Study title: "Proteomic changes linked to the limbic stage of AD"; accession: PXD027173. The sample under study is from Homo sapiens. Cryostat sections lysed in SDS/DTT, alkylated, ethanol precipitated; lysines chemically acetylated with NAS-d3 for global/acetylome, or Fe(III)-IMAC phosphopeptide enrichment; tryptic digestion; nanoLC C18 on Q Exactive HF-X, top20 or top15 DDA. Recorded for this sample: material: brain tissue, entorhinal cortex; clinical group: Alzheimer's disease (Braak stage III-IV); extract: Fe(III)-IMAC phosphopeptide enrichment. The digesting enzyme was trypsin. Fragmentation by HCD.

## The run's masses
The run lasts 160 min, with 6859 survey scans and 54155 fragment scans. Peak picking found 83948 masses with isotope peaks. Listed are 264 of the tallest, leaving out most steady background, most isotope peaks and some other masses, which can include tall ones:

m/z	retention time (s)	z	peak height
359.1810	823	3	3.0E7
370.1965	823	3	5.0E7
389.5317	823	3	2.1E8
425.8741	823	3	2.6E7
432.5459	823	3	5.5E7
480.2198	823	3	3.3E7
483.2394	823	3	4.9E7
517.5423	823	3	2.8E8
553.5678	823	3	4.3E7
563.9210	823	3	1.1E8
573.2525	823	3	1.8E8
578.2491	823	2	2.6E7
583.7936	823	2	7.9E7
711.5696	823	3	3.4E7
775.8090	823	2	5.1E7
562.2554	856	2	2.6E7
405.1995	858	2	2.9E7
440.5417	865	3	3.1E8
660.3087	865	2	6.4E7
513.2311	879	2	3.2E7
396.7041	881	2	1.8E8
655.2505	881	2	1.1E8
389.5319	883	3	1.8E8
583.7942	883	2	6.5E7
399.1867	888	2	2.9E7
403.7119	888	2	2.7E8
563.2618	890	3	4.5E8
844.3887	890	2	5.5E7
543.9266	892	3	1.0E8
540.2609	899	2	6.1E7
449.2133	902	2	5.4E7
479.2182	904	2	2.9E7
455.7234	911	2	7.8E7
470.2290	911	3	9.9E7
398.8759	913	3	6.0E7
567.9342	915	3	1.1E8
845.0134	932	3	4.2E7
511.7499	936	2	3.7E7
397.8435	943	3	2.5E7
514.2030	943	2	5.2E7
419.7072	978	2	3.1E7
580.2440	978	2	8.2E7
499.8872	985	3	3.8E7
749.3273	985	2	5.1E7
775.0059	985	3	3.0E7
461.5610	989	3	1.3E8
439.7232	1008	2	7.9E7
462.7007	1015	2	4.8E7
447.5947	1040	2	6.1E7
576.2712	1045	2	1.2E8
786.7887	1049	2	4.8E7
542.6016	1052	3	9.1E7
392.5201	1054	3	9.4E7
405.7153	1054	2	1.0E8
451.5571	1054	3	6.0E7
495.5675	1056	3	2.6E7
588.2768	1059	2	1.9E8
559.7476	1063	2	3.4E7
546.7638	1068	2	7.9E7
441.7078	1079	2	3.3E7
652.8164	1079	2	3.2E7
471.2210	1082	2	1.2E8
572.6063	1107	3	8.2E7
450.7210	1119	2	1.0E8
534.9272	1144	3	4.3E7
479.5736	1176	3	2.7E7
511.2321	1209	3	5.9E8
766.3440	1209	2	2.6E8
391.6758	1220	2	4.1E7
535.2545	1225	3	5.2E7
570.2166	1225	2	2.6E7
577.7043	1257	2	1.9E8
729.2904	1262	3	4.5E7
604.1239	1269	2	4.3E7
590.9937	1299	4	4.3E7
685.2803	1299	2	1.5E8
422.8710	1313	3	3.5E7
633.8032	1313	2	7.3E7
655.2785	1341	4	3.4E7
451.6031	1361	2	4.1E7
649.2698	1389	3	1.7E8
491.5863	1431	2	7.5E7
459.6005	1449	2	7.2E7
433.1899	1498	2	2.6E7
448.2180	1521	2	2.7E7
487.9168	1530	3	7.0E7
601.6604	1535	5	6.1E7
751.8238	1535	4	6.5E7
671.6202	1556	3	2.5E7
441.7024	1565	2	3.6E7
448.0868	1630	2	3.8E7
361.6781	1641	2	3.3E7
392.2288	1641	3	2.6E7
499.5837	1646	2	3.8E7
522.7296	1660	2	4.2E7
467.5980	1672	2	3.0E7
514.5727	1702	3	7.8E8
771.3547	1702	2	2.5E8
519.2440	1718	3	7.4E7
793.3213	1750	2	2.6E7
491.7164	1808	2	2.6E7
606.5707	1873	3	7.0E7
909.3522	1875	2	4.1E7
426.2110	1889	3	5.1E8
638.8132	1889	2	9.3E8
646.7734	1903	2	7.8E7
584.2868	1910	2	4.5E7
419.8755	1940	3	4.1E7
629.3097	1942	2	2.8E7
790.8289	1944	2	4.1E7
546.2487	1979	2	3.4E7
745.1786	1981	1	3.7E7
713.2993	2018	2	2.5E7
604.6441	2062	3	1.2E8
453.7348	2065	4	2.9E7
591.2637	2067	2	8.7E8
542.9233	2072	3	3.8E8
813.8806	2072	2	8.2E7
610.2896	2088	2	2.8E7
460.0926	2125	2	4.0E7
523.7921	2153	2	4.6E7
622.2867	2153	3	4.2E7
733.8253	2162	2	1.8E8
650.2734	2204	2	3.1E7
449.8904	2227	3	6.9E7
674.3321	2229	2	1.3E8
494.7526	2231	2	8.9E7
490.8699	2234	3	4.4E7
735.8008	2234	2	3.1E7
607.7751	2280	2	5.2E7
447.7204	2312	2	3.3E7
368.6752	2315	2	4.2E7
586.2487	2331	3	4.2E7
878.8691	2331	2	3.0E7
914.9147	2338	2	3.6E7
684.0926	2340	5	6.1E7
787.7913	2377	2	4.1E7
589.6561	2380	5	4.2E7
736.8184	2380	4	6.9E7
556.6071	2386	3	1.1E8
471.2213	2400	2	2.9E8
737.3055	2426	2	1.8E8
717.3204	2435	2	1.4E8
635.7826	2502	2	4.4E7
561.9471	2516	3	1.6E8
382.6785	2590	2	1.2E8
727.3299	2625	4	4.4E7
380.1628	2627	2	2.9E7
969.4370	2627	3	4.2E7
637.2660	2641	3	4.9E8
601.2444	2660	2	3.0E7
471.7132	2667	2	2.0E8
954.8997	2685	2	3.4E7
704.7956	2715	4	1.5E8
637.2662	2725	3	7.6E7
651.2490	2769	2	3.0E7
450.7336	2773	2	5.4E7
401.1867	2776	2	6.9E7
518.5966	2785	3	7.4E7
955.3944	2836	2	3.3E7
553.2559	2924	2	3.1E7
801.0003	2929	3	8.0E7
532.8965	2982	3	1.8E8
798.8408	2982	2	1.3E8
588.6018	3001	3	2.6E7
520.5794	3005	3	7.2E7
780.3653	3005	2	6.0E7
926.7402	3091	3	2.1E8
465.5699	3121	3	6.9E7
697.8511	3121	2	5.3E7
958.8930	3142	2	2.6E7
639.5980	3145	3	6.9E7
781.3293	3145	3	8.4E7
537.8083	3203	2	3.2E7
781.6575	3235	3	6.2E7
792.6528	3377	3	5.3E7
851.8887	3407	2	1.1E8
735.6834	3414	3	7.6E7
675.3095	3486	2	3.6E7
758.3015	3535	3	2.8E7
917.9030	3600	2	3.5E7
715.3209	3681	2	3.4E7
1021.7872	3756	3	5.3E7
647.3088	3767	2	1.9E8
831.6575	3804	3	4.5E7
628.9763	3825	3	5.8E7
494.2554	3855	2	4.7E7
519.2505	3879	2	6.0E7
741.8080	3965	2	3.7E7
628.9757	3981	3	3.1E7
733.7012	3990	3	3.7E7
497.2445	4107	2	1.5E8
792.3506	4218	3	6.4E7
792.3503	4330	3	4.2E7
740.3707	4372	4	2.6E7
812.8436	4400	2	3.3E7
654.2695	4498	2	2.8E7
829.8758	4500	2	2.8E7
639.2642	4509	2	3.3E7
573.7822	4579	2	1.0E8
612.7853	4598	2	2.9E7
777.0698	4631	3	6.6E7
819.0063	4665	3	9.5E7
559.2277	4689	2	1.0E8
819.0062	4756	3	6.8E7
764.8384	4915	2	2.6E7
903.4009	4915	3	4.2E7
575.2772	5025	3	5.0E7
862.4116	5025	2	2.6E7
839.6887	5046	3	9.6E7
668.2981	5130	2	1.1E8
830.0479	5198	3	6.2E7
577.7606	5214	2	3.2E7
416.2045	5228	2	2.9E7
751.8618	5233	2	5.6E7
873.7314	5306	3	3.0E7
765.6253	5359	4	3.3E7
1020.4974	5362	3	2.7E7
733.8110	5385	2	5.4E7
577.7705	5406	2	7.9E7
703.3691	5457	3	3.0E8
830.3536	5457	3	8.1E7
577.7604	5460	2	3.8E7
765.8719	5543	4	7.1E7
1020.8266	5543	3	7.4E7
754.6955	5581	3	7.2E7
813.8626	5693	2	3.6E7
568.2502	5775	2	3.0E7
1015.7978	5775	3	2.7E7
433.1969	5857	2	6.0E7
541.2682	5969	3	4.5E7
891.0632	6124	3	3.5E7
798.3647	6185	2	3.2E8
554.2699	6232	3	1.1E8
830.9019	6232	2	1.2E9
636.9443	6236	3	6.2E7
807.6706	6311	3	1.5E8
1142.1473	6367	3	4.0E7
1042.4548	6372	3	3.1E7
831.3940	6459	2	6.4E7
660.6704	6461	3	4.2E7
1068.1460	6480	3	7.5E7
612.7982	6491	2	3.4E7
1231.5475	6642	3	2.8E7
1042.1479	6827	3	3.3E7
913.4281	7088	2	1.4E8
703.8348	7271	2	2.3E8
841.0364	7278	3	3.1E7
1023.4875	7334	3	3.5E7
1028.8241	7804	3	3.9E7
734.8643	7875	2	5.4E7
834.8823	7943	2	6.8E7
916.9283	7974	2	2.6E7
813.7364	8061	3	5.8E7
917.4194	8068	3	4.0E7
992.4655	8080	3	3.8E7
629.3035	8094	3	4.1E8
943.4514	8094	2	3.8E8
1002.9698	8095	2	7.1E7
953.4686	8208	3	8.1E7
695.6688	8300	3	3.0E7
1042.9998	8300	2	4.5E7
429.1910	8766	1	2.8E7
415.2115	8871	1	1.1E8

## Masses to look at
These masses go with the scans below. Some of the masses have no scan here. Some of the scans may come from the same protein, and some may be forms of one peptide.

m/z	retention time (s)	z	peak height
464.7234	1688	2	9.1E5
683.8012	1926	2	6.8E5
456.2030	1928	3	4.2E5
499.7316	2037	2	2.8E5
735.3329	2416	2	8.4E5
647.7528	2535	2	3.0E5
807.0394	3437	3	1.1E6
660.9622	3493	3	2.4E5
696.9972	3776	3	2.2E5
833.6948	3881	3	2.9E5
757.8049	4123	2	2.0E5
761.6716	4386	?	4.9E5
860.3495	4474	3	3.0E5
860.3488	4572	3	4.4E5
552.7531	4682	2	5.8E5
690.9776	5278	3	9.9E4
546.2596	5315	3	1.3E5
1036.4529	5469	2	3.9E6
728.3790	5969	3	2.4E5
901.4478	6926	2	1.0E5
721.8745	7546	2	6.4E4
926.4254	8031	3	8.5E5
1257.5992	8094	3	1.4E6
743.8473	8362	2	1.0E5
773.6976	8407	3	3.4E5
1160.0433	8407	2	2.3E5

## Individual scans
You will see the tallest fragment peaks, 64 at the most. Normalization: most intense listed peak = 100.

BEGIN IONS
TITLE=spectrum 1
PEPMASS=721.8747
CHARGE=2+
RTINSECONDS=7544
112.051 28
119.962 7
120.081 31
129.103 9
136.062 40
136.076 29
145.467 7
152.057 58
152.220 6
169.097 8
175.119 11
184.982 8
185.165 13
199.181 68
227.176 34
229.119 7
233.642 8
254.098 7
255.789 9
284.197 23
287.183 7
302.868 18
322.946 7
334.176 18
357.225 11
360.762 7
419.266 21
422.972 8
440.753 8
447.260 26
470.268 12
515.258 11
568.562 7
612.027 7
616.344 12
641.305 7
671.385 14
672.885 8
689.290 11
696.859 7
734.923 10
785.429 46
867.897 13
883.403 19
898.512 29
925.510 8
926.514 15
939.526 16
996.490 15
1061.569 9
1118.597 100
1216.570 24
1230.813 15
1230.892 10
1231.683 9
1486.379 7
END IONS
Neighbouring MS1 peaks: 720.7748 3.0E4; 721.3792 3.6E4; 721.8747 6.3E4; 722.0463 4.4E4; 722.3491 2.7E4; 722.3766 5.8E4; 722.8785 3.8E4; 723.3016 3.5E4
Ranked matches:
* ILGYLNTNVLS[Phospho]R [95%]
From: Sodium-dependent neutral amino acid transporter SLC6A17 (SLC6A17, Q9H1V8)
Matched peaks: 175.119 y1 | 883.403 y7 | 996.490 y8 | 1216.570 y10 | 227.176 b2 | 284.197 b3 | 447.260 b4 | 357.225 y3-H3PO4 | 671.385 y6-H3PO4 | 785.429 y7-H3PO4 | 898.512 y8-H3PO4 | 1061.569 y9-H3PO4 | 1118.597 y10-H3PO4 | 1231.683 y11-H3PO4 | 616.344 y11-H3PO4++ | 199.181 a2 | 419.266 a4 | 672.885 precursor-H3PO4++ | 334.176 int LGY | 136.076 Y immonium

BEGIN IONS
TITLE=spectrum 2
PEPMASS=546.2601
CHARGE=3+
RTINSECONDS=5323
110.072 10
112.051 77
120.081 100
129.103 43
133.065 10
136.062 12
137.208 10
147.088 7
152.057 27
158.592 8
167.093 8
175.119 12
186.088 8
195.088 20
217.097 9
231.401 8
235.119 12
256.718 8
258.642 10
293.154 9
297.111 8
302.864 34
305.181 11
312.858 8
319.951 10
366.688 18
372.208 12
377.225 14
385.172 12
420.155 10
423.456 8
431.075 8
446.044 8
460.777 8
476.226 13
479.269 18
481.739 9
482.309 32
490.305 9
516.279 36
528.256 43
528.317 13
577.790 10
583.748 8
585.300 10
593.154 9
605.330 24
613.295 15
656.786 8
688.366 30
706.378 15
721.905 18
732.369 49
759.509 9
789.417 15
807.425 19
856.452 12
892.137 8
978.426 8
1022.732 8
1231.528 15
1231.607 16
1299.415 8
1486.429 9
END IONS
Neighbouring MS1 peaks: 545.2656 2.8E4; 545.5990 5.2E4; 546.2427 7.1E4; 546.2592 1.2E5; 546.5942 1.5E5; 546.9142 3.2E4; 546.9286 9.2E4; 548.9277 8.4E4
Ranked matches:
* KLTFDTTFS[Phospho]PNTGK [99%]
From: Non-selective voltage-gated ion channel VDAC2 (VDAC2, P45880)
Matched peaks: 305.181 y3 | 516.279 y5 | 258.642 y5++ | 490.305 b4 | 605.330 b5 | 706.378 b6 | 807.425 b7 | 129.103 y1-H2O | 585.300 y6-H3PO4 | 293.154 y6-H3PO4++ | 732.369 y7-H3PO4 | 366.688 y7-H3PO4++ | 688.366 b6-H2O | 789.417 b7-H2O | 120.081 F immonium

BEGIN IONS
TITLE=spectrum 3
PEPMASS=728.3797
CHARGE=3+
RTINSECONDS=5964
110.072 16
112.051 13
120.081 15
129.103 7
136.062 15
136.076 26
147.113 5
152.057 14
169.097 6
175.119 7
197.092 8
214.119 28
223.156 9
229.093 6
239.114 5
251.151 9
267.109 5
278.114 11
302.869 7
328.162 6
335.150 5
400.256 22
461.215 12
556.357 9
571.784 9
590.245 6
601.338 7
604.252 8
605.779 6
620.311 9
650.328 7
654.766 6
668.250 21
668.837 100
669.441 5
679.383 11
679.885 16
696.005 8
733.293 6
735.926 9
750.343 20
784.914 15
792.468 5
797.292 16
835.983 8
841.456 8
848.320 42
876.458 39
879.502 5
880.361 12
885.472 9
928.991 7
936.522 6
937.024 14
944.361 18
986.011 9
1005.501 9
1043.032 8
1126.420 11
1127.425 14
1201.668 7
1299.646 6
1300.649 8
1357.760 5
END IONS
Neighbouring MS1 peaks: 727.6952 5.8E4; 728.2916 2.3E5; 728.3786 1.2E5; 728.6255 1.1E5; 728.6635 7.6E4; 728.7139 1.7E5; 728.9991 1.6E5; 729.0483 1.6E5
Ranked matches:
* VNNSSLIGVGYT[Phospho]QTLRPGVK [50%]
* VNNSSLIGVGYTQT[Phospho]LRPGVK [45%]
Same sequence; the site is what is uncertain.
From: Non-selective voltage-gated ion channel VDAC2 (VDAC2, P45880)
Matched peaks under the best match: 147.113 y1 | 400.256 y4 | 556.357 y5 | 669.441 y6 | 1299.646 y11 | 650.328 y11++ | 784.914 y14++ | 841.456 y15++ | 214.119 b2 | 328.162 b3 | 129.103 y1-H2O | 1201.668 y11-H3PO4 | 601.338 y11-H3PO4++ | 1357.760 y13-H3PO4 | 679.383 y13-H3PO4++ | 735.926 y14-H3PO4++ | 792.468 y15-H3PO4++ | 835.983 y16-H3PO4++ | 876.458 y16-NH3++ | 879.502 y17-H3PO4++ | 936.522 y18-H3PO4++ | 197.092 b2-NH3 | 136.076 Y immonium | 679.885 y13-H3PO4++ M+1 | 1300.649 y11 M+1

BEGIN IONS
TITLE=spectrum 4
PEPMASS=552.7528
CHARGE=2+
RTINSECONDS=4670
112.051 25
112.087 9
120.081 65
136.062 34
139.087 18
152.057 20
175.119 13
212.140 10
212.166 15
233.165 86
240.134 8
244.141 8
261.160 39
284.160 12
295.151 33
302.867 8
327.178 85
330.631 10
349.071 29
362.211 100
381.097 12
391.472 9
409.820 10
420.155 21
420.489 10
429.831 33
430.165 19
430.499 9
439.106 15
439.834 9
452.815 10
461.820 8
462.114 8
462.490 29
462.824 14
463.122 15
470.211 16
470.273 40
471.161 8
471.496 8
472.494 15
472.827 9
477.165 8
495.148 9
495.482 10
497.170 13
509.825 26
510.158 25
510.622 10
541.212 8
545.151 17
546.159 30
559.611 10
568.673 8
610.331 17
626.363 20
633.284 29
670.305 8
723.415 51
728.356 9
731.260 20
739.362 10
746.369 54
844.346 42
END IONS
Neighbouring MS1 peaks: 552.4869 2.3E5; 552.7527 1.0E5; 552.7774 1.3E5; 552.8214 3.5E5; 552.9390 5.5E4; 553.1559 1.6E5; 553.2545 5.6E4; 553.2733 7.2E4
Ranked matches:
* FLLSES[Phospho]GSGK [25%]
* FLLSESGS[Phospho]GK [20%]
* FLLS[Phospho]ESGSGK [15%]
Same sequence; the site is what is uncertain.
From: Hexokinase-1 (HK1, P19367), if the peptide is right
Matched peaks under the best match: 731.260 y7 | 844.346 y8 | 261.160 b2 | 497.170 y5-H2O | 633.284 y7-H3PO4 | 746.369 y8-H3PO4 | 470.211 y9-H2O++ | 233.165 a2 | 120.081 F immonium

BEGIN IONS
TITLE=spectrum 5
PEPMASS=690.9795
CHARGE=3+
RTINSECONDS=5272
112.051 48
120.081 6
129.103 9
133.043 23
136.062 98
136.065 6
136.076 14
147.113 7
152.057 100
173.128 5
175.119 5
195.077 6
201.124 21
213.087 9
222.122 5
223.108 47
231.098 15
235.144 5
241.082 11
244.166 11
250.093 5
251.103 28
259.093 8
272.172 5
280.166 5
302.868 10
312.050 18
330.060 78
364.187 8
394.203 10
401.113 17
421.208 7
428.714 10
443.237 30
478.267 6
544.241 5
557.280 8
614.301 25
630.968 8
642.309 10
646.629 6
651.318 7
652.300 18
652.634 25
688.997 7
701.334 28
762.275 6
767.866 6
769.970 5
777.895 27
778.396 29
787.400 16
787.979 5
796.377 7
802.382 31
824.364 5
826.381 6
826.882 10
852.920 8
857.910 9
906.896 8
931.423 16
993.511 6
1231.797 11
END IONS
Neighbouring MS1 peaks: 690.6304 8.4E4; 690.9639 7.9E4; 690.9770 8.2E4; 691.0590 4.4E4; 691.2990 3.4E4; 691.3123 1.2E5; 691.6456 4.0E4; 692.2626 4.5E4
Ranked matches:
* SYLGPGSTS[Phospho]PLETSGNPNGR [75%]
* SYLGPGST[Phospho]SPLETSGNPNGR [10%]
* SYLGPGS[Phospho]TSPLETSGNPNGR [10%]
Same sequence; the site is what is uncertain.
From: Sodium-dependent neutral amino acid transporter SLC6A17 (SLC6A17, Q9H1V8)
Matched peaks under the best match: 175.119 y1 | 443.237 y4 | 222.122 y4++ | 557.280 y5 | 614.301 y6 | 701.334 y7 | 802.382 y8 | 931.423 y9 | 251.103 b2 | 364.187 b3 | 421.208 b4 | 223.108 a2 | 136.076 Y immonium

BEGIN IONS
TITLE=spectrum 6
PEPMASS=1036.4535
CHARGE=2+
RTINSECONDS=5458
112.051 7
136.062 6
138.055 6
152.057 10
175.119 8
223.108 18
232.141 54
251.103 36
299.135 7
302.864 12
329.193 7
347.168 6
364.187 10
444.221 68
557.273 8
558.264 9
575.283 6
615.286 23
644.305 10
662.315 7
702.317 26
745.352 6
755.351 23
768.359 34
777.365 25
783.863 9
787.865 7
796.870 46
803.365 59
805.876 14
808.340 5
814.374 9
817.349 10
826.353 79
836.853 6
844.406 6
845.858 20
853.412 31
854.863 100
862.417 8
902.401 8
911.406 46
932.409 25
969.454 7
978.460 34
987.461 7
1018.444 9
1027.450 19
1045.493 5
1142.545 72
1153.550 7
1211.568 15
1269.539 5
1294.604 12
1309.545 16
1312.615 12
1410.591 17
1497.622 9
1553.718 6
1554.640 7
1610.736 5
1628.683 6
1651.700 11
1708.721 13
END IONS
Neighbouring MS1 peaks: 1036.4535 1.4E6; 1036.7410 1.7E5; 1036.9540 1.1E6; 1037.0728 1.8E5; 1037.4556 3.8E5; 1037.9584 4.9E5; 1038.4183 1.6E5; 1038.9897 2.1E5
Ranked matches:
* SYLGPGST[Phospho]SPLETSGNPN[Deamidated]GR [80%]
From: Sodium-dependent neutral amino acid transporter SLC6A17 (SLC6A17, Q9H1V8), if the peptide is right
Matched peaks: 175.119 y1 | 232.141 y2 | 347.168 y3 | 444.221 y4 | 558.264 y5 | 615.286 y6 | 702.317 y7 | 803.365 y8 | 932.409 y9 | 1045.493 y10 | 1142.545 y11 | 1410.591 y13 | 1497.622 y14 | 1554.640 y15 | 1651.700 y16 | 826.353 y16++ | 1708.721 y17 | 854.863 y17++ | 911.406 y18++ | 251.103 b2 | 364.187 b3 | 575.283 b6 | 662.315 b7 | 1269.539 b12 | 1628.683 b16 | 1211.568 y12-H2O | 1312.615 y13-H3PO4 | 1553.718 y16-H3PO4 | 777.365 y16-H3PO4++ | 817.349 y16-H2O++ | 1610.736 y17-H3PO4 | 805.876 y17-H3PO4++ | 845.858 y17-H2O++ | 862.417 y18-H3PO4++ | 902.401 y18-H2O++ | 557.273 b6-H2O | 644.305 b7-H2O | 745.352 b8-H3PO4 | 223.108 a2 | 987.461 precursor-H3PO4++ | 1027.450 precursor-H2O++ | 299.135 int GPGS

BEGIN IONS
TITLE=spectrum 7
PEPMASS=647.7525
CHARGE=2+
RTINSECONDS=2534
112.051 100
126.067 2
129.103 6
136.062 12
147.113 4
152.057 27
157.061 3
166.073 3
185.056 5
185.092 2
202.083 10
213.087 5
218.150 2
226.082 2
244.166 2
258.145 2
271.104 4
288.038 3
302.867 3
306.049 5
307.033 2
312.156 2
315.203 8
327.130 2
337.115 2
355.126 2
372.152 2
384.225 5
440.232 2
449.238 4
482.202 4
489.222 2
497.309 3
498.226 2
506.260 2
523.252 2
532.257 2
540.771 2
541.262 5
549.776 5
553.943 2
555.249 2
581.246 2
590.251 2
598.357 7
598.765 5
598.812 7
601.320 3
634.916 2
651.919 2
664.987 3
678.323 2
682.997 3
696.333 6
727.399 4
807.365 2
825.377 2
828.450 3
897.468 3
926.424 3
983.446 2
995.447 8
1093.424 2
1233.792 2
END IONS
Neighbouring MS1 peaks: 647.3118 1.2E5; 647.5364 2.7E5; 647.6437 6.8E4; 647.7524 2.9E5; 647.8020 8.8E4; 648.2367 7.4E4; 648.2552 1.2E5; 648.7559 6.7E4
Ranked matches:
* SNS[Phospho]TETLS[Phospho]PAK [99%]
From: Disintegrin and metalloproteinase domain-containing protein 22 (ADAM22, Q9P0K1)
Matched peaks: 147.113 y1 | 218.150 y2 | 315.203 y3 | 482.202 y4 | 696.333 y6 | 825.377 y7 | 926.424 y8 | 1093.424 y9 | 202.083 b2 | 129.103 y1-H2O | 384.225 y4-H3PO4 | 497.309 y5-H3PO4 | 598.357 y6-H3PO4 | 678.323 y6-H2O | 727.399 y7-H3PO4 | 807.365 y7-H2O | 828.450 y8-H3PO4 | 995.447 y9-H3PO4 | 498.226 y9-H3PO4++ | 555.249 y10-H3PO4++ | 185.056 b2-NH3 | 271.104 b3-H3PO4 | 372.152 b4-H3PO4 | 598.765 precursor-H3PO4++

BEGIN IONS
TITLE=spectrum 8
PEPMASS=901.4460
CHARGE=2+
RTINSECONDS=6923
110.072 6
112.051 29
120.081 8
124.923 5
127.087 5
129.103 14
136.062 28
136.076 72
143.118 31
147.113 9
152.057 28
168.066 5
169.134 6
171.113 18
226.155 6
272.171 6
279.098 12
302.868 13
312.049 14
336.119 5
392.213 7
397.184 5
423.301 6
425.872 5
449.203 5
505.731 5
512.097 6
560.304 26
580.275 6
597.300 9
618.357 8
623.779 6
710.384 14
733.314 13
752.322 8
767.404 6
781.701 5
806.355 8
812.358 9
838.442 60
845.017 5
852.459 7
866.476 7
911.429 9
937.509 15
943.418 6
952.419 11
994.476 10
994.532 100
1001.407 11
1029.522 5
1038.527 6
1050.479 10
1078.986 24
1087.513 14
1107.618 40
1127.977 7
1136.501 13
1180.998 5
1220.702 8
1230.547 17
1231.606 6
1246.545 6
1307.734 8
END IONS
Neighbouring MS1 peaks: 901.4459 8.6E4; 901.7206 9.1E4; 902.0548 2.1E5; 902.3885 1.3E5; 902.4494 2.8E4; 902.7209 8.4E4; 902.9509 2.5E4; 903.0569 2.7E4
Ranked matches:
* VNNS[Phospho]SLIGVGYTQTLR [85%]
From: Non-selective voltage-gated ion channel VDAC2 (VDAC2, P45880)
Matched peaks: 618.357 y5 | 838.442 y7 | 937.509 y8 | 994.532 y9 | 1107.618 y10 | 1220.702 y11 | 1307.734 y12 | 397.184 b4-H3PO4 | 597.300 b6-H3PO4 | 710.384 b7-H3PO4 | 767.404 b8-H3PO4 | 866.476 b9-H3PO4 | 852.459 precursor-H3PO4++ | 143.118 int IG-CO | 171.113 int IG | 136.076 Y immonium

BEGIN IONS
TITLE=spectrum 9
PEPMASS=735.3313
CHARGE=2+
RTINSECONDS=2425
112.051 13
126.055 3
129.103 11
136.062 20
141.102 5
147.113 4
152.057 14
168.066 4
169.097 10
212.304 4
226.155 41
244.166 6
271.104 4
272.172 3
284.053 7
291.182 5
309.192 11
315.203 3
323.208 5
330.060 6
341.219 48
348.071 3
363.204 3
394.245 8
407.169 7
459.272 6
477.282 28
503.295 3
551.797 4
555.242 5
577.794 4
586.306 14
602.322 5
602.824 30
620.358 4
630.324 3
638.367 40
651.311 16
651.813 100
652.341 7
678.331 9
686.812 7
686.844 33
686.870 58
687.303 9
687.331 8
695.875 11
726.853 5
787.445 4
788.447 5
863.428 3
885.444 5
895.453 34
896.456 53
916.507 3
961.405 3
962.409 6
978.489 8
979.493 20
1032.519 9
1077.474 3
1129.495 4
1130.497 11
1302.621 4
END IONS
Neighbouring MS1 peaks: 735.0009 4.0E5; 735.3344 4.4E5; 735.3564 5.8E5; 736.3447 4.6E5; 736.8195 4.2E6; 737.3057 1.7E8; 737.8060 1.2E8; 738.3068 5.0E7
Ranked matches:
* S[Phospho]NSWQGNLGGNKK [90%]
From: Disintegrin and metalloproteinase domain-containing protein 22 (ADAM22, Q9P0K1)
Matched peaks: 147.113 y1 | 503.295 y5 | 787.445 y8 | 129.103 y1-H2O | 586.306 y11-NH3++ | 271.104 b3-H3PO4

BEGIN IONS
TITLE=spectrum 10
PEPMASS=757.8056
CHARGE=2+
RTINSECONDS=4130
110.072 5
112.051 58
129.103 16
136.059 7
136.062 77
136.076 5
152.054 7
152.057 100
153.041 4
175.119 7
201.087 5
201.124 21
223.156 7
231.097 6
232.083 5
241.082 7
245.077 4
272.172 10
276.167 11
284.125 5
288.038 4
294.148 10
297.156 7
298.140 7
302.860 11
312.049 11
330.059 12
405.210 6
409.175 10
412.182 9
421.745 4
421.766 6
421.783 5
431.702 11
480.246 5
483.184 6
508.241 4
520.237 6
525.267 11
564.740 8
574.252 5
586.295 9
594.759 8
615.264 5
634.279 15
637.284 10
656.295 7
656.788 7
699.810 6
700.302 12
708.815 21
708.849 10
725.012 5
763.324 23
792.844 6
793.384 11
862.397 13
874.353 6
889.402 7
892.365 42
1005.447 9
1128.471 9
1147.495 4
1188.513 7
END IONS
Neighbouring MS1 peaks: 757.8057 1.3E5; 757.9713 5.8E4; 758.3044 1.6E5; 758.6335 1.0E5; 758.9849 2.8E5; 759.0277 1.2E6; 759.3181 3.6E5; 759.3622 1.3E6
Ranked matches:
* DIS[Phospho]NLEENDETR [99%]
From: Sodium-dependent neutral amino acid transporter SLC6A17 (SLC6A17, Q9H1V8)
Matched peaks: 175.119 y1 | 276.167 y2 | 405.210 y3 | 520.237 y4 | 634.279 y5 | 763.324 y6 | 892.365 y7 | 1005.447 y8 | 874.353 y7-H2O | 1188.513 y10-H3PO4 | 594.759 y10-H3PO4++ | 298.140 b3-H3PO4 | 412.182 b4-H3PO4 | 525.267 b5-H3PO4 | 201.124 a2 | 708.815 precursor-H3PO4++

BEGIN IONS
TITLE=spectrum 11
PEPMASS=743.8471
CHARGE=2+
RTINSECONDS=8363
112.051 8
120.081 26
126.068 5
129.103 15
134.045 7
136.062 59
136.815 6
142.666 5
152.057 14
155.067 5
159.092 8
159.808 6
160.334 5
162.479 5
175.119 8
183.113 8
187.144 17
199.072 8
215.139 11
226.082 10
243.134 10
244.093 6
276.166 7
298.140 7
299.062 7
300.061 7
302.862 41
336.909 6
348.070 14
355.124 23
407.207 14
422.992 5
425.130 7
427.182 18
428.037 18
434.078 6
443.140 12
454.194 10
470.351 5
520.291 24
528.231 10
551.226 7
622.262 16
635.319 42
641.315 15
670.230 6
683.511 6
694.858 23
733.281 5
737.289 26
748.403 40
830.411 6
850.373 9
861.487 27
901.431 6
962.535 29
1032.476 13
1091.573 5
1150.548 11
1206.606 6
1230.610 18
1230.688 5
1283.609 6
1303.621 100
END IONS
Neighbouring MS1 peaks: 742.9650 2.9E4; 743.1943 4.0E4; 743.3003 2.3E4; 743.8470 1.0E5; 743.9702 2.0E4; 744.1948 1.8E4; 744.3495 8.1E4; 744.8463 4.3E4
Ranked matches:
* LS[Phospho]DETLIDIMTR [99%]
From: Hexokinase-1 (HK1, P19367)
Matched peaks: 175.119 y1 | 276.166 y2 | 407.207 y3 | 520.291 y4 | 635.319 y5 | 748.403 y6 | 861.487 y7 | 962.535 y8 | 1091.573 y9 | 1206.606 y10 | 183.113 b2-H3PO4 | 298.140 b3-H3PO4 | 427.182 b4-H3PO4 | 528.231 b5-H3PO4 | 641.315 b6-H3PO4 | 694.858 precursor-H3PO4++

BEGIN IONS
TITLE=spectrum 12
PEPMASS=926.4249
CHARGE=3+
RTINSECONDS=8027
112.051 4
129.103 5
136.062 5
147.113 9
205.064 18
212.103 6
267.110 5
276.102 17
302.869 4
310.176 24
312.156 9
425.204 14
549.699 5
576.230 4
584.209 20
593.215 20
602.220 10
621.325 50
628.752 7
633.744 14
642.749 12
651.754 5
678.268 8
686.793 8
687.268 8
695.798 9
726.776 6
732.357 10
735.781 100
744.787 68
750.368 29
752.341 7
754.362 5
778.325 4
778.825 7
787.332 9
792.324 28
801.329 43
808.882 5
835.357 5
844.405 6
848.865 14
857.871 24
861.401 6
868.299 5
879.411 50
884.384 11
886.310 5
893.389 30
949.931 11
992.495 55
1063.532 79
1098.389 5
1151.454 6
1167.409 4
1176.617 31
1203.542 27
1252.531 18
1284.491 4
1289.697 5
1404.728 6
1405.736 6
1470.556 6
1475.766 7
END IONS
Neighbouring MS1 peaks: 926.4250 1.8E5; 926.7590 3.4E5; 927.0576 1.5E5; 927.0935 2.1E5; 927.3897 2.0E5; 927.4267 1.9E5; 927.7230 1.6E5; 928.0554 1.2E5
Ranked matches:
* EHS[Phospho]SEHVTESVADLLALEEPVDYK [55%]
* EHSS[Phospho]EHVTESVADLLALEEPVDYK [45%]
Same sequence; the site is what is uncertain.
From: Sodium-dependent neutral amino acid transporter SLC6A17 (SLC6A17, Q9H1V8)
Matched peaks under the best match: 147.113 y1 | 310.176 y2 | 425.204 y3 | 621.325 y5 | 750.368 y6 | 879.411 y7 | 992.495 y8 | 1063.532 y9 | 1176.617 y10 | 1289.697 y11 | 1404.728 y12 | 1475.766 y13 | 267.110 b2 | 886.310 b7 | 602.220 b10++ | 651.754 b11++ | 687.268 b12++ | 744.787 b13++ | 801.329 b14++ | 857.871 b15++ | 893.389 b16++ | 949.931 b17++ | 129.103 y1-H2O | 732.357 y6-H2O | 861.401 y7-H2O | 868.299 b7-H2O | 1098.389 b9-H2O | 549.699 b9-H2O++ | 593.215 b10-H2O++ | 1284.491 b11-H2O | 642.749 b11-H2O++ | 678.268 b12-H2O++ | 1470.556 b13-H2O | 695.798 b13-H3PO4++ | 735.781 b13-H2O++ | 752.341 b14-H3PO4++ | 792.324 b14-H2O++ | 808.882 b15-H3PO4++ | 848.865 b15-H2O++ | 844.405 b16-H3PO4++ | 884.384 b16-H2O++ | 312.156 int PVD | 1405.736 y12 M+1

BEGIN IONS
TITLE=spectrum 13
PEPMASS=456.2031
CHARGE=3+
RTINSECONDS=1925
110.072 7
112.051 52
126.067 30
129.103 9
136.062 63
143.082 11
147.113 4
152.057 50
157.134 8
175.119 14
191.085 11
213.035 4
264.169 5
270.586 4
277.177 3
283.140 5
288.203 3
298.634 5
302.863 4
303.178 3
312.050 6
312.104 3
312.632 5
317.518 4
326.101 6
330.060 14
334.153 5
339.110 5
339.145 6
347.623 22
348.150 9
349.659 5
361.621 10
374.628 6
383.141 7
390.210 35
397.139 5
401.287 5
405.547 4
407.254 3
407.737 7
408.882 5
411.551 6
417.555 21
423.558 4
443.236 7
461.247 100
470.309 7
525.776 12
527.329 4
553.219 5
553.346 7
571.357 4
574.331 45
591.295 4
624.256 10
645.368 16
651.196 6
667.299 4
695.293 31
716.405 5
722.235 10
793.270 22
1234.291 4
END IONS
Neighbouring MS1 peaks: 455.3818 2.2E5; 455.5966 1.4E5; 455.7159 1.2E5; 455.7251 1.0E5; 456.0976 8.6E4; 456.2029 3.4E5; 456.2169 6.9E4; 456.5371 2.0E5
Ranked matches:
* SMS[Phospho]HQAAIASQR [98%]
From: Vacuolar protein sorting-associated protein 26B (VPS26B, Q4G0F5)
Matched peaks: 175.119 y1 | 303.178 y2 | 390.210 y3 | 461.247 y4 | 574.331 y5 | 645.368 y6 | 716.405 y7 | 651.196 b5 | 326.101 b5++ | 722.235 b6 | 361.621 b6++ | 793.270 b7 | 397.139 b7++ | 443.236 y4-H2O | 525.776 y10-H3PO4++ | 591.295 y11-H3PO4++ | 553.219 b5-H3PO4 | 624.256 b6-H3PO4 | 312.632 b6-H3PO4++ | 695.293 b7-H3PO4 | 348.150 b7-H3PO4++ | 191.085 a2 | 143.082 int AA | 110.072 H immonium

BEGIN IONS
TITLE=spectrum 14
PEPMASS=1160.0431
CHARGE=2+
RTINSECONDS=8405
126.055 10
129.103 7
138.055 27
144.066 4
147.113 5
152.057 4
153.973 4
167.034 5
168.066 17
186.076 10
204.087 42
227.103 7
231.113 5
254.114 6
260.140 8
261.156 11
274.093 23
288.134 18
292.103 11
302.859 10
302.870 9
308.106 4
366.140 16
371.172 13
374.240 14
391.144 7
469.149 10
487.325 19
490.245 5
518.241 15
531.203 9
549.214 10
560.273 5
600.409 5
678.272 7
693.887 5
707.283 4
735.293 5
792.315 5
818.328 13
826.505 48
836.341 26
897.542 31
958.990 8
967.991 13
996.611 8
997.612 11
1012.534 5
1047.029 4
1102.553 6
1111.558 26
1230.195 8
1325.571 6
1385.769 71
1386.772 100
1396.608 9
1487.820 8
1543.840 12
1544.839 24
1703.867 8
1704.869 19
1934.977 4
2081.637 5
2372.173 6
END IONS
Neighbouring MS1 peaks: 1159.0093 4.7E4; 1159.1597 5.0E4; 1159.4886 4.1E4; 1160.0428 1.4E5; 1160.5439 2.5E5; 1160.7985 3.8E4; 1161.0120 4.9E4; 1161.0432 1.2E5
Ranked matches:
* TWT[Phospho]FC[Carbamidomethyl]GTPEYVAPEIILNK [95%]
From: Isoform Beta of cGMP-dependent protein kinase 1 (PRKG1, Q13976-2) (or a close relative)
Matched peaks: 147.113 y1 | 261.156 y2 | 374.240 y3 | 487.325 y4 | 600.409 y5 | 826.505 y7 | 897.542 y8 | 996.611 y9 | 1385.769 y12 | 1543.840 y14 | 1703.867 y15 | 288.134 b2 | 469.149 b3 | 129.103 y1-H2O | 371.172 b3-H3PO4 | 518.241 b4-H3PO4 | 678.272 b5-H3PO4 | 735.293 b6-H3PO4 | 836.341 b7-H3PO4 | 260.140 a2 | 560.273 int PEYVA | 1386.772 y12 M+1

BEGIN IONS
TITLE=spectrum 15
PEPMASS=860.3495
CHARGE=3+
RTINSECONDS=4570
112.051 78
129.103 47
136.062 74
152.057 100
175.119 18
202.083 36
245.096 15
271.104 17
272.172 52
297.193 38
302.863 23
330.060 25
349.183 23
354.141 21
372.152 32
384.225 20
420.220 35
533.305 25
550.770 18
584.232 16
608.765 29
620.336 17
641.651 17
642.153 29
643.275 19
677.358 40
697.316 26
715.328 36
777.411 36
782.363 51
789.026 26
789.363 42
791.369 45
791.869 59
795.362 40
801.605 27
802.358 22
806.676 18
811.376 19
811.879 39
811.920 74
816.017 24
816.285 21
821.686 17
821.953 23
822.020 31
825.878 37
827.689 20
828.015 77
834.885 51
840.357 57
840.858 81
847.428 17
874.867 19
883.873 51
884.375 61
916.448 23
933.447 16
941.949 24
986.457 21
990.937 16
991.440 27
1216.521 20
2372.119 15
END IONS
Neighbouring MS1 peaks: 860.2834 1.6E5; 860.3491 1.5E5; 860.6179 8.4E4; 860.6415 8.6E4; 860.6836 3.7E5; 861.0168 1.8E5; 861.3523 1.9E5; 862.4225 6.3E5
Ranked matches:
* SNS[Phospho]TETLSPAKS[Phospho]PSSS[Phospho]TGSIASSR [70%]
* SNS[Phospho]TETLSPAKS[Phospho]PSSST[Phospho]GSIASSR [10%]
* SNS[Phospho]TETLSPAKS[Phospho]PSS[Phospho]STGSIASSR [10%]
* SNS[Phospho]TETLSPAKS[Phospho]PS[Phospho]SSTGSIASSR [5%]
Same sequence; the site is what is uncertain.
From: Disintegrin and metalloproteinase domain-containing protein 22 (ADAM22, Q9P0K1)
Matched peaks under the best match: 175.119 y1 | 349.183 y3 | 420.220 y4 | 533.305 y5 | 620.336 y6 | 677.358 y7 | 1216.521 y12 | 608.765 y12++ | 840.357 y16++ | 883.873 y17++ | 990.937 y19++ | 202.083 b2 | 847.428 y9-H3PO4 | 643.275 y13-H3PO4++ | 791.369 y16-H3PO4++ | 834.885 y17-H3PO4++ | 874.867 y17-H2O++ | 941.949 y19-H3PO4++ | 271.104 b3-H3PO4 | 372.152 b4-H3PO4 | 715.328 b7-H3PO4 | 802.358 b8-H3PO4 | 827.689 precursor-H3PO4+++ | 297.193 int PAK | 384.225 int SPAK | 791.869 y16-H3PO4++ M+1 | 840.858 y16++ M+1 | 884.375 y17++ M+1 | 991.440 y19++ M+1

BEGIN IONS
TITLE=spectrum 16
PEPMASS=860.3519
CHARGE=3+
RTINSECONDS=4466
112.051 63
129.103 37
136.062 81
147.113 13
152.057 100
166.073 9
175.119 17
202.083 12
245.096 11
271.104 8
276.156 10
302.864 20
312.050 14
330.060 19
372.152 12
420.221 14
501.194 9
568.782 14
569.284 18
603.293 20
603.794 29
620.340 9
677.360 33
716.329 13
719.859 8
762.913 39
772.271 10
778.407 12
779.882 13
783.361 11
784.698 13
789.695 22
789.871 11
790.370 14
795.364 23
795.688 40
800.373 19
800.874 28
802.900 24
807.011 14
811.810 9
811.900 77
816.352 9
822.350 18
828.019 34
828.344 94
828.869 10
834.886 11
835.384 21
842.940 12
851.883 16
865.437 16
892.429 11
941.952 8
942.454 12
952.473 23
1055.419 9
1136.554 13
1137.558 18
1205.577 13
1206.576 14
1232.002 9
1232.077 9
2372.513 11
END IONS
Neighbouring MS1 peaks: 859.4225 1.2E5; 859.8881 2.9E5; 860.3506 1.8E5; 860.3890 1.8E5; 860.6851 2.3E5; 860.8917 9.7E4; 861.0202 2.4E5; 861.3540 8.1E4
Ranked matches:
* SNS[Phospho]TETLS[Phospho]PAKS[Phospho]PSSSTGSIASSR [95%]
From: Disintegrin and metalloproteinase domain-containing protein 22 (ADAM22, Q9P0K1)
Matched peaks: 175.119 y1 | 420.221 y4 | 620.340 y6 | 677.360 y7 | 778.407 y8 | 865.437 y9 | 952.473 y10 | 1136.554 y12 | 568.782 y12++ | 716.329 y14++ | 800.373 y16++ | 202.083 b2 | 1205.577 y13-H3PO4 | 603.293 y13-H3PO4++ | 834.886 y17-H3PO4++ | 941.952 y19-H3PO4++ | 271.104 b3-H3PO4 | 372.152 b4-H3PO4 | 501.194 b5-H3PO4 | 569.284 y12++ M+1 | 603.794 y13-H3PO4++ M+1 | 800.874 y16++ M+1 | 835.384 y17-H3PO4++ M+1 | 942.454 y19-H3PO4++ M+1 | 1137.558 y12 M+1 | 1206.576 y13-H3PO4 M+1

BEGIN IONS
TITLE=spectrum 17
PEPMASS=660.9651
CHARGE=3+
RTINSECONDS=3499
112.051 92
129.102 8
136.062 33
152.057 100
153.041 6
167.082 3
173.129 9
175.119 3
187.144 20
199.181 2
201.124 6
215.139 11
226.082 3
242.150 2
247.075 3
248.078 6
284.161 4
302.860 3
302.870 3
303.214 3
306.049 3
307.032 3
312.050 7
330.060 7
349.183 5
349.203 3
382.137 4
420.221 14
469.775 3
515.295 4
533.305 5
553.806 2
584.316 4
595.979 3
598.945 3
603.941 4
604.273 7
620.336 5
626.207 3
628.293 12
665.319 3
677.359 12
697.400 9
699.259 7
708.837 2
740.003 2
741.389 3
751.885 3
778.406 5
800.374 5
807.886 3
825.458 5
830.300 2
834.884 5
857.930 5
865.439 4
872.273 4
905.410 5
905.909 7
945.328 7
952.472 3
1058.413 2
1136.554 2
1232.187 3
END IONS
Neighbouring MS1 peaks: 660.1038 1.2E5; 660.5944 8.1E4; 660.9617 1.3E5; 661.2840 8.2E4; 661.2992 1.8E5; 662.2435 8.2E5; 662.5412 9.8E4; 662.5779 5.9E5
Compared with scan 16, the neutral mass is about 598.16 Da lighter. Recurring here: scan 16's y4, y6, y7, y8, y9, y10, y12 and y16++.
Ranked matches:
* TLS[Phospho]PAKS[Phospho]PSSSTGSIASSR [85%]
From: Disintegrin and metalloproteinase domain-containing protein 22 (ADAM22, Q9P0K1)
Matched peaks: 175.119 y1 | 349.183 y3 | 420.221 y4 | 533.305 y5 | 620.336 y6 | 677.359 y7 | 778.406 y8 | 865.439 y9 | 952.472 y10 | 1136.554 y12 | 800.374 y16++ | 215.139 b2 | 382.137 b3 | 515.295 y5-H2O | 834.884 y17-H3PO4++ | 284.161 b3-H3PO4 | 187.144 a2

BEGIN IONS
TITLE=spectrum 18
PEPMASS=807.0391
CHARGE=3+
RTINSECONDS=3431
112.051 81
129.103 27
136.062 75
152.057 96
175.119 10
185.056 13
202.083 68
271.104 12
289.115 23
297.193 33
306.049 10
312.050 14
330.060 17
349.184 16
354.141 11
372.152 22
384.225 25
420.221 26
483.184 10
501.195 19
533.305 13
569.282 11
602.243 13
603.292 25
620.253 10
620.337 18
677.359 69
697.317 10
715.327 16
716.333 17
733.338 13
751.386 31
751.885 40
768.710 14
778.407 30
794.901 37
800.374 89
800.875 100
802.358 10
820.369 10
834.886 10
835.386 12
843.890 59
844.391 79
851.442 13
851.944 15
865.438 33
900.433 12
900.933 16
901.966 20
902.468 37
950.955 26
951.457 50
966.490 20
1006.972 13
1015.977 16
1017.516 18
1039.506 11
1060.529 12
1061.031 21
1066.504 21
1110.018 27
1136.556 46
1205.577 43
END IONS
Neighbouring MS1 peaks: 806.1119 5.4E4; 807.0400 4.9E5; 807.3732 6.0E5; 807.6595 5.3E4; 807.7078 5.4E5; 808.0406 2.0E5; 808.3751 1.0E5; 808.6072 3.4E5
Compared with scan 16, this peptide measures about 159.94 Da lighter. The peaks in common include that scan's y4, y6, y7, y8, y9, y12, y14++ and y16++.
Ranked matches:
* SNSTETLSPAKS[Phospho]PSSSTGSIASSR [98%]
From: Disintegrin and metalloproteinase domain-containing protein 22 (ADAM22, Q9P0K1)
Matched peaks: 175.119 y1 | 349.184 y3 | 420.221 y4 | 533.305 y5 | 620.337 y6 | 677.359 y7 | 778.407 y8 | 865.438 y9 | 1039.506 y11 | 1136.556 y12 | 716.333 y14++ | 800.374 y16++ | 843.890 y17++ | 900.433 y18++ | 950.955 y19++ | 202.083 b2 | 289.115 b3 | 620.253 b6 | 733.338 b7 | 820.369 b8 | 1205.577 y13-H3PO4 | 603.292 y13-H3PO4++ | 751.386 y16-H3PO4++ | 794.901 y17-H3PO4++ | 834.886 y17-H2O++ | 851.442 y18-H3PO4++ | 901.966 y19-H3PO4++ | 966.490 y20-H3PO4++ | 1006.972 y20-NH3++ | 1060.529 y22-H3PO4++ | 185.056 b2-NH3 | 271.104 b3-H2O | 372.152 b4-H2O | 501.195 b5-H2O | 602.243 b6-H2O | 715.327 b7-H2O | 802.358 b8-H2O | 951.457 b20-H3PO4++ | 297.193 int PAK | 384.225 int SPAK | 751.885 y16-H3PO4++ M+1 | 800.875 y16++ M+1 | 835.386 y17-H2O++ M+1 | 844.391 y17++ M+1 | 851.944 y18-H3PO4++ M+1 | 900.933 y18++ M+1 | 902.468 y19-H3PO4++ M+1 | 1061.031 y22-H3PO4++ M+1

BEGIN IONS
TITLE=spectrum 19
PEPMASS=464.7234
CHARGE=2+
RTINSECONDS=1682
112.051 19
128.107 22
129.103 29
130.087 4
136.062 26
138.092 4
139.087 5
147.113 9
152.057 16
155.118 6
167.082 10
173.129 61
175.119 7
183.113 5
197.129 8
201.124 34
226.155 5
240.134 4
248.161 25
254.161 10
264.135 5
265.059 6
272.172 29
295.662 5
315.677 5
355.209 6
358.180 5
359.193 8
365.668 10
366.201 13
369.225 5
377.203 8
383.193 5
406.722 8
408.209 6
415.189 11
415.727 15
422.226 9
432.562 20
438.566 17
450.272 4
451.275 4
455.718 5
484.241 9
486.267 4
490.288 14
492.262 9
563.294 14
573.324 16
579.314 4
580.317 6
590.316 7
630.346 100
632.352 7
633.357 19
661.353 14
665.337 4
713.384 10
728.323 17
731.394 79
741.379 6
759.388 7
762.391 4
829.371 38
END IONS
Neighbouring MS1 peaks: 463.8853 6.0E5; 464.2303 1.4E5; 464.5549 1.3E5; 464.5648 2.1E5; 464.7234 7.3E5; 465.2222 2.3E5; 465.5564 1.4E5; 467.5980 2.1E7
Ranked matches:
* VTGT[Phospho]LETK [99%]
From: Non-selective voltage-gated ion channel VDAC2 (VDAC2, P45880)
Matched peaks: 147.113 y1 | 248.161 y2 | 377.203 y3 | 490.288 y4 | 728.323 y6 | 829.371 y7 | 415.189 y7++ | 201.124 b2 | 129.103 y1-H2O | 130.087 y1-NH3 | 359.193 y3-H2O | 573.324 y5-H3PO4 | 630.346 y6-H3PO4 | 315.677 y6-H3PO4++ | 731.394 y7-H3PO4 | 366.201 y7-H3PO4++ | 183.113 b2-H2O | 240.134 b3-H2O | 173.129 a2 | 455.718 precursor-H2O++

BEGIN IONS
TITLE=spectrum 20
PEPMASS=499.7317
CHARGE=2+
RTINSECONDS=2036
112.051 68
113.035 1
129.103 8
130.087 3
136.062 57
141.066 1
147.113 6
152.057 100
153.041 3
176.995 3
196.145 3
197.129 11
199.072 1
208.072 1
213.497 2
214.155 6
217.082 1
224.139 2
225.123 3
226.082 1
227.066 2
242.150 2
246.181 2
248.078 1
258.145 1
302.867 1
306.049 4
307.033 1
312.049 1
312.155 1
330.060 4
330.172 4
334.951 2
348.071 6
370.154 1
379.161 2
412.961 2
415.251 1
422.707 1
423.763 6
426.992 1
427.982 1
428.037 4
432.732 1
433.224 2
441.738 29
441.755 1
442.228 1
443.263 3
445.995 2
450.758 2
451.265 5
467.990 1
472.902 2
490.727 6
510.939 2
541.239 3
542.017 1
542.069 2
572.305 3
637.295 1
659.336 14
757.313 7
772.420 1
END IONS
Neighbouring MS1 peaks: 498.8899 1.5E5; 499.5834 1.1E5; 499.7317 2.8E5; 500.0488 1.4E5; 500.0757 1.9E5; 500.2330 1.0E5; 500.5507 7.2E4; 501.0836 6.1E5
Ranked matches:
* QLSES[Phospho]QVK [98%]
From: Serine/threonine-protein phosphatase 2A catalytic subunit alpha isoform (PPP2CA, P67775)
Matched peaks: 147.113 y1 | 246.181 y2 | 541.239 y4 | 757.313 y6 | 379.161 y6++ | 242.150 b2 | 129.103 y1-H2O | 130.087 y1-NH3 | 443.263 y4-H3PO4 | 572.305 y5-H3PO4 | 659.336 y6-H3PO4 | 330.172 y6-H3PO4++ | 370.154 y6-H2O++ | 772.420 y7-H3PO4 | 224.139 b2-H2O | 225.123 b2-NH3 | 312.155 b3-NH3 | 214.155 a2 | 490.727 precursor-H2O++

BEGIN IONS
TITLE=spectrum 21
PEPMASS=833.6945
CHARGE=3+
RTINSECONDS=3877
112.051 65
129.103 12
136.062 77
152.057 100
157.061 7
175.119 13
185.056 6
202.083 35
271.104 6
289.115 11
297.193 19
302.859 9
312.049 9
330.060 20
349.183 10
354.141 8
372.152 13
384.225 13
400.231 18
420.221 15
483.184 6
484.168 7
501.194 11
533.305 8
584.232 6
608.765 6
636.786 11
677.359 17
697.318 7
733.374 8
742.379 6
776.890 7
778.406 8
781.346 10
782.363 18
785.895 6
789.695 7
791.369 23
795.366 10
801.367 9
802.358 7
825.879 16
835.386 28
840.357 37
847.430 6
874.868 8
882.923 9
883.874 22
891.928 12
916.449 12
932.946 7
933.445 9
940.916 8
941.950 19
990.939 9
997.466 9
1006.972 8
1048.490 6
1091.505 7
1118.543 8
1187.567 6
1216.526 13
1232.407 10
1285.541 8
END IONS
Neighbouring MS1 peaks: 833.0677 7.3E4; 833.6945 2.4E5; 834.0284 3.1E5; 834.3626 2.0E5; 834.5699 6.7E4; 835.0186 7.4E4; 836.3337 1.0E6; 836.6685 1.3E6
Relative to scan 18, this peptide measures about 79.97 Da heavier. Recurring here: that scan's b2, b3, y1, y3, y4, y5, y7 and y8. Moved by the same mass, divided by the ion's charge: that scan's y12 to 1216.526, y16++ to 840.357, y17++ to 883.874, y19++ to 990.939.
Ranked matches:
* SNSTETLSPAKS[Phospho]PSSS[Phospho]TGSIASSR [70%]
* SNSTETLSPAKS[Phospho]PSS[Phospho]STGSIASSR [20%]
* SNSTETLSPAKS[Phospho]PS[Phospho]SSTGSIASSR [5%]
Same sequence; the site is what is uncertain.
From: Disintegrin and metalloproteinase domain-containing protein 22 (ADAM22, Q9P0K1)
Matched peaks under the best match: 175.119 y1 | 349.183 y3 | 420.221 y4 | 533.305 y5 | 677.359 y7 | 778.406 y8 | 1216.526 y12 | 608.765 y12++ | 840.357 y16++ | 883.874 y17++ | 990.939 y19++ | 202.083 b2 | 289.115 b3 | 847.430 y9-H3PO4 | 1118.543 y12-H3PO4 | 1285.541 y13-H3PO4 | 791.369 y16-H3PO4++ | 874.868 y17-H2O++ | 941.950 y19-H3PO4++ | 185.056 b2-NH3 | 271.104 b3-H2O | 372.152 b4-H2O | 501.194 b5-H2O | 802.358 b8-H2O | 297.193 int PAK | 384.225 int SPAK

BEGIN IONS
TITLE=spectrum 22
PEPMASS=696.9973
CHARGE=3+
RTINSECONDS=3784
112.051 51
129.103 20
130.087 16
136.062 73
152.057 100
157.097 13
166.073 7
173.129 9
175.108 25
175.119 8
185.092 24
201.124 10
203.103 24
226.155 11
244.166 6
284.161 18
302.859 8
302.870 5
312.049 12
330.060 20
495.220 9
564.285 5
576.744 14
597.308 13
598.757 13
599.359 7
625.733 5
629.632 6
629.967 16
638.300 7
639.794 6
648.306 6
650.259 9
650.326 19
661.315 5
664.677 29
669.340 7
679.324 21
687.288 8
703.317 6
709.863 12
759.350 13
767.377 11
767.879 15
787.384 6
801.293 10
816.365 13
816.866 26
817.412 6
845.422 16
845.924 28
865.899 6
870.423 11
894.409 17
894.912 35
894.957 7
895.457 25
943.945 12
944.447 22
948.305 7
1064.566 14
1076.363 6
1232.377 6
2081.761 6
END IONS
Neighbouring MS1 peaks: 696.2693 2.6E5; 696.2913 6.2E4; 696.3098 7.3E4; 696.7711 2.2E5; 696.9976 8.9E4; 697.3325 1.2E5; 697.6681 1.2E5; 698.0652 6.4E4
Ranked matches:
* TTVGVDGSLYKT[Phospho]HPQYSR [90%]
* TTVGVDGS[Phospho]LYKTHPQYSR [10%]
Same sequence; the site is what is uncertain.
From: Hexokinase-1 (HK1, P19367)
Matched peaks under the best match: 175.119 y1 | 650.326 y5 | 787.384 y6 | 816.365 y13++ | 865.899 y14++ | 894.409 y15++ | 943.945 y16++ | 629.632 y16+++ | 203.103 b2 | 870.423 y7-H3PO4 | 709.863 y12-H3PO4++ | 767.377 y13-H3PO4++ | 845.422 y15-H3PO4++ | 894.957 y16-H3PO4++ | 185.092 b2-H2O | 284.161 b3-H2O | 175.108 a2 | 767.879 y13-H3PO4++ M+1 | 845.924 y15-H3PO4++ M+1 | 894.912 y15++ M+1 | 944.447 y16++ M+1

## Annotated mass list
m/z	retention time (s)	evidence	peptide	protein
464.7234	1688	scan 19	VTGT[Phospho]LETK	VDAC2
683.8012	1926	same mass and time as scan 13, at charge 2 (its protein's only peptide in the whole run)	SMS[Phospho]HQAAIASQR	VPS26B (rests on one peptide)
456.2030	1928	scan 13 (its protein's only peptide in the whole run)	SMS[Phospho]HQAAIASQR	VPS26B (rests on one peptide)
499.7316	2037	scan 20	QLSES[Phospho]QVK	PPP2CA
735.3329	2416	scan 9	S[Phospho]NSWQGNLGGNKK	ADAM22
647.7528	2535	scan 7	SNS[Phospho]TETLS[Phospho]PAK	ADAM22
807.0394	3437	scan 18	SNSTETLSPAKS[Phospho]PSSSTGSIASSR	ADAM22
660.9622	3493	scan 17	TLS[Phospho]PAKS[Phospho]PSSSTGSIASSR	ADAM22
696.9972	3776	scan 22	TTVGVDGSLYKT[Phospho]HPQYSR (site uncertain)	HK1
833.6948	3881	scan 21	SNSTETLSPAKS[Phospho]PSSS[Phospho]TGSIASSR (site uncertain)	ADAM22
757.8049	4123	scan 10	DIS[Phospho]NLEENDETR	SLC6A17
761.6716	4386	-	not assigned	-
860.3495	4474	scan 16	SNS[Phospho]TETLS[Phospho]PAKS[Phospho]PSSSTGSIASSR	ADAM22
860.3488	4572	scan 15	SNS[Phospho]TETLSPAKS[Phospho]PSSS[Phospho]TGSIASSR (site uncertain)	ADAM22
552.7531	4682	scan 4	FLLSES[Phospho]GSGK (only a guess)	HK1, if the peptide is right
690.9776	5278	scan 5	SYLGPGSTS[Phospho]PLETSGNPNGR (site uncertain)	SLC6A17
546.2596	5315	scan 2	KLTFDTTFS[Phospho]PNTGK	VDAC2
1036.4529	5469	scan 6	SYLGPGST[Phospho]SPLETSGNPN[Deamidated]GR (uncertain)	SLC6A17, if the peptide is right
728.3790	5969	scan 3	VNNSSLIGVGYT[Phospho]QTLRPGVK (site uncertain)	VDAC2
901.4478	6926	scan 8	VNNS[Phospho]SLIGVGYTQTLR	VDAC2
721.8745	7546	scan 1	ILGYLNTNVLS[Phospho]R	SLC6A17
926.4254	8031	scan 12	EHS[Phospho]SEHVTESVADLLALEEPVDYK (site uncertain)	SLC6A17
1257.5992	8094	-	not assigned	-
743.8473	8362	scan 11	LS[Phospho]DETLIDIMTR	HK1
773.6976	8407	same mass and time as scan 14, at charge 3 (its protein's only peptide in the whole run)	TWT[Phospho]FC[Carbamidomethyl]GTPEYVAPEIILNK	PRKG1 (or a close relative) (rests on one peptide)
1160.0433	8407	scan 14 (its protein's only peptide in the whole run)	TWT[Phospho]FC[Carbamidomethyl]GTPEYVAPEIILNK	PRKG1 (or a close relative) (rests on one peptide)

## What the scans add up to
- Scans 1, 5, 10 and 12: 4 peptides of Sodium-dependent neutral amino acid transporter SLC6A17 (SLC6A17, Q9H1V8). These scans cover residues 11-34, 374-385, 663-674 and 693-712 of its 727 residues. Scan 6 may belong here too.
- Scans 2, 3, 8 and 19: 4 peptides of Non-selective voltage-gated ion channel VDAC2 (VDAC2, P45880). These scans cover residues 65-72, 107-120 and 248-267 of its 294 residues.
- Scans 7, 9, 15, 16, 17, 18 and 21: 4 peptides of Disintegrin and metalloproteinase domain-containing protein 22 (ADAM22, Q9P0K1). These scans cover residues 832-844 and 855-878 of its 906 residues.
- Scans 11 and 22: 2 peptides of Hexokinase-1 (HK1, P19367). These scans cover residues 31-42 and 408-425 of its 917 residues. Scan 4 may belong here too.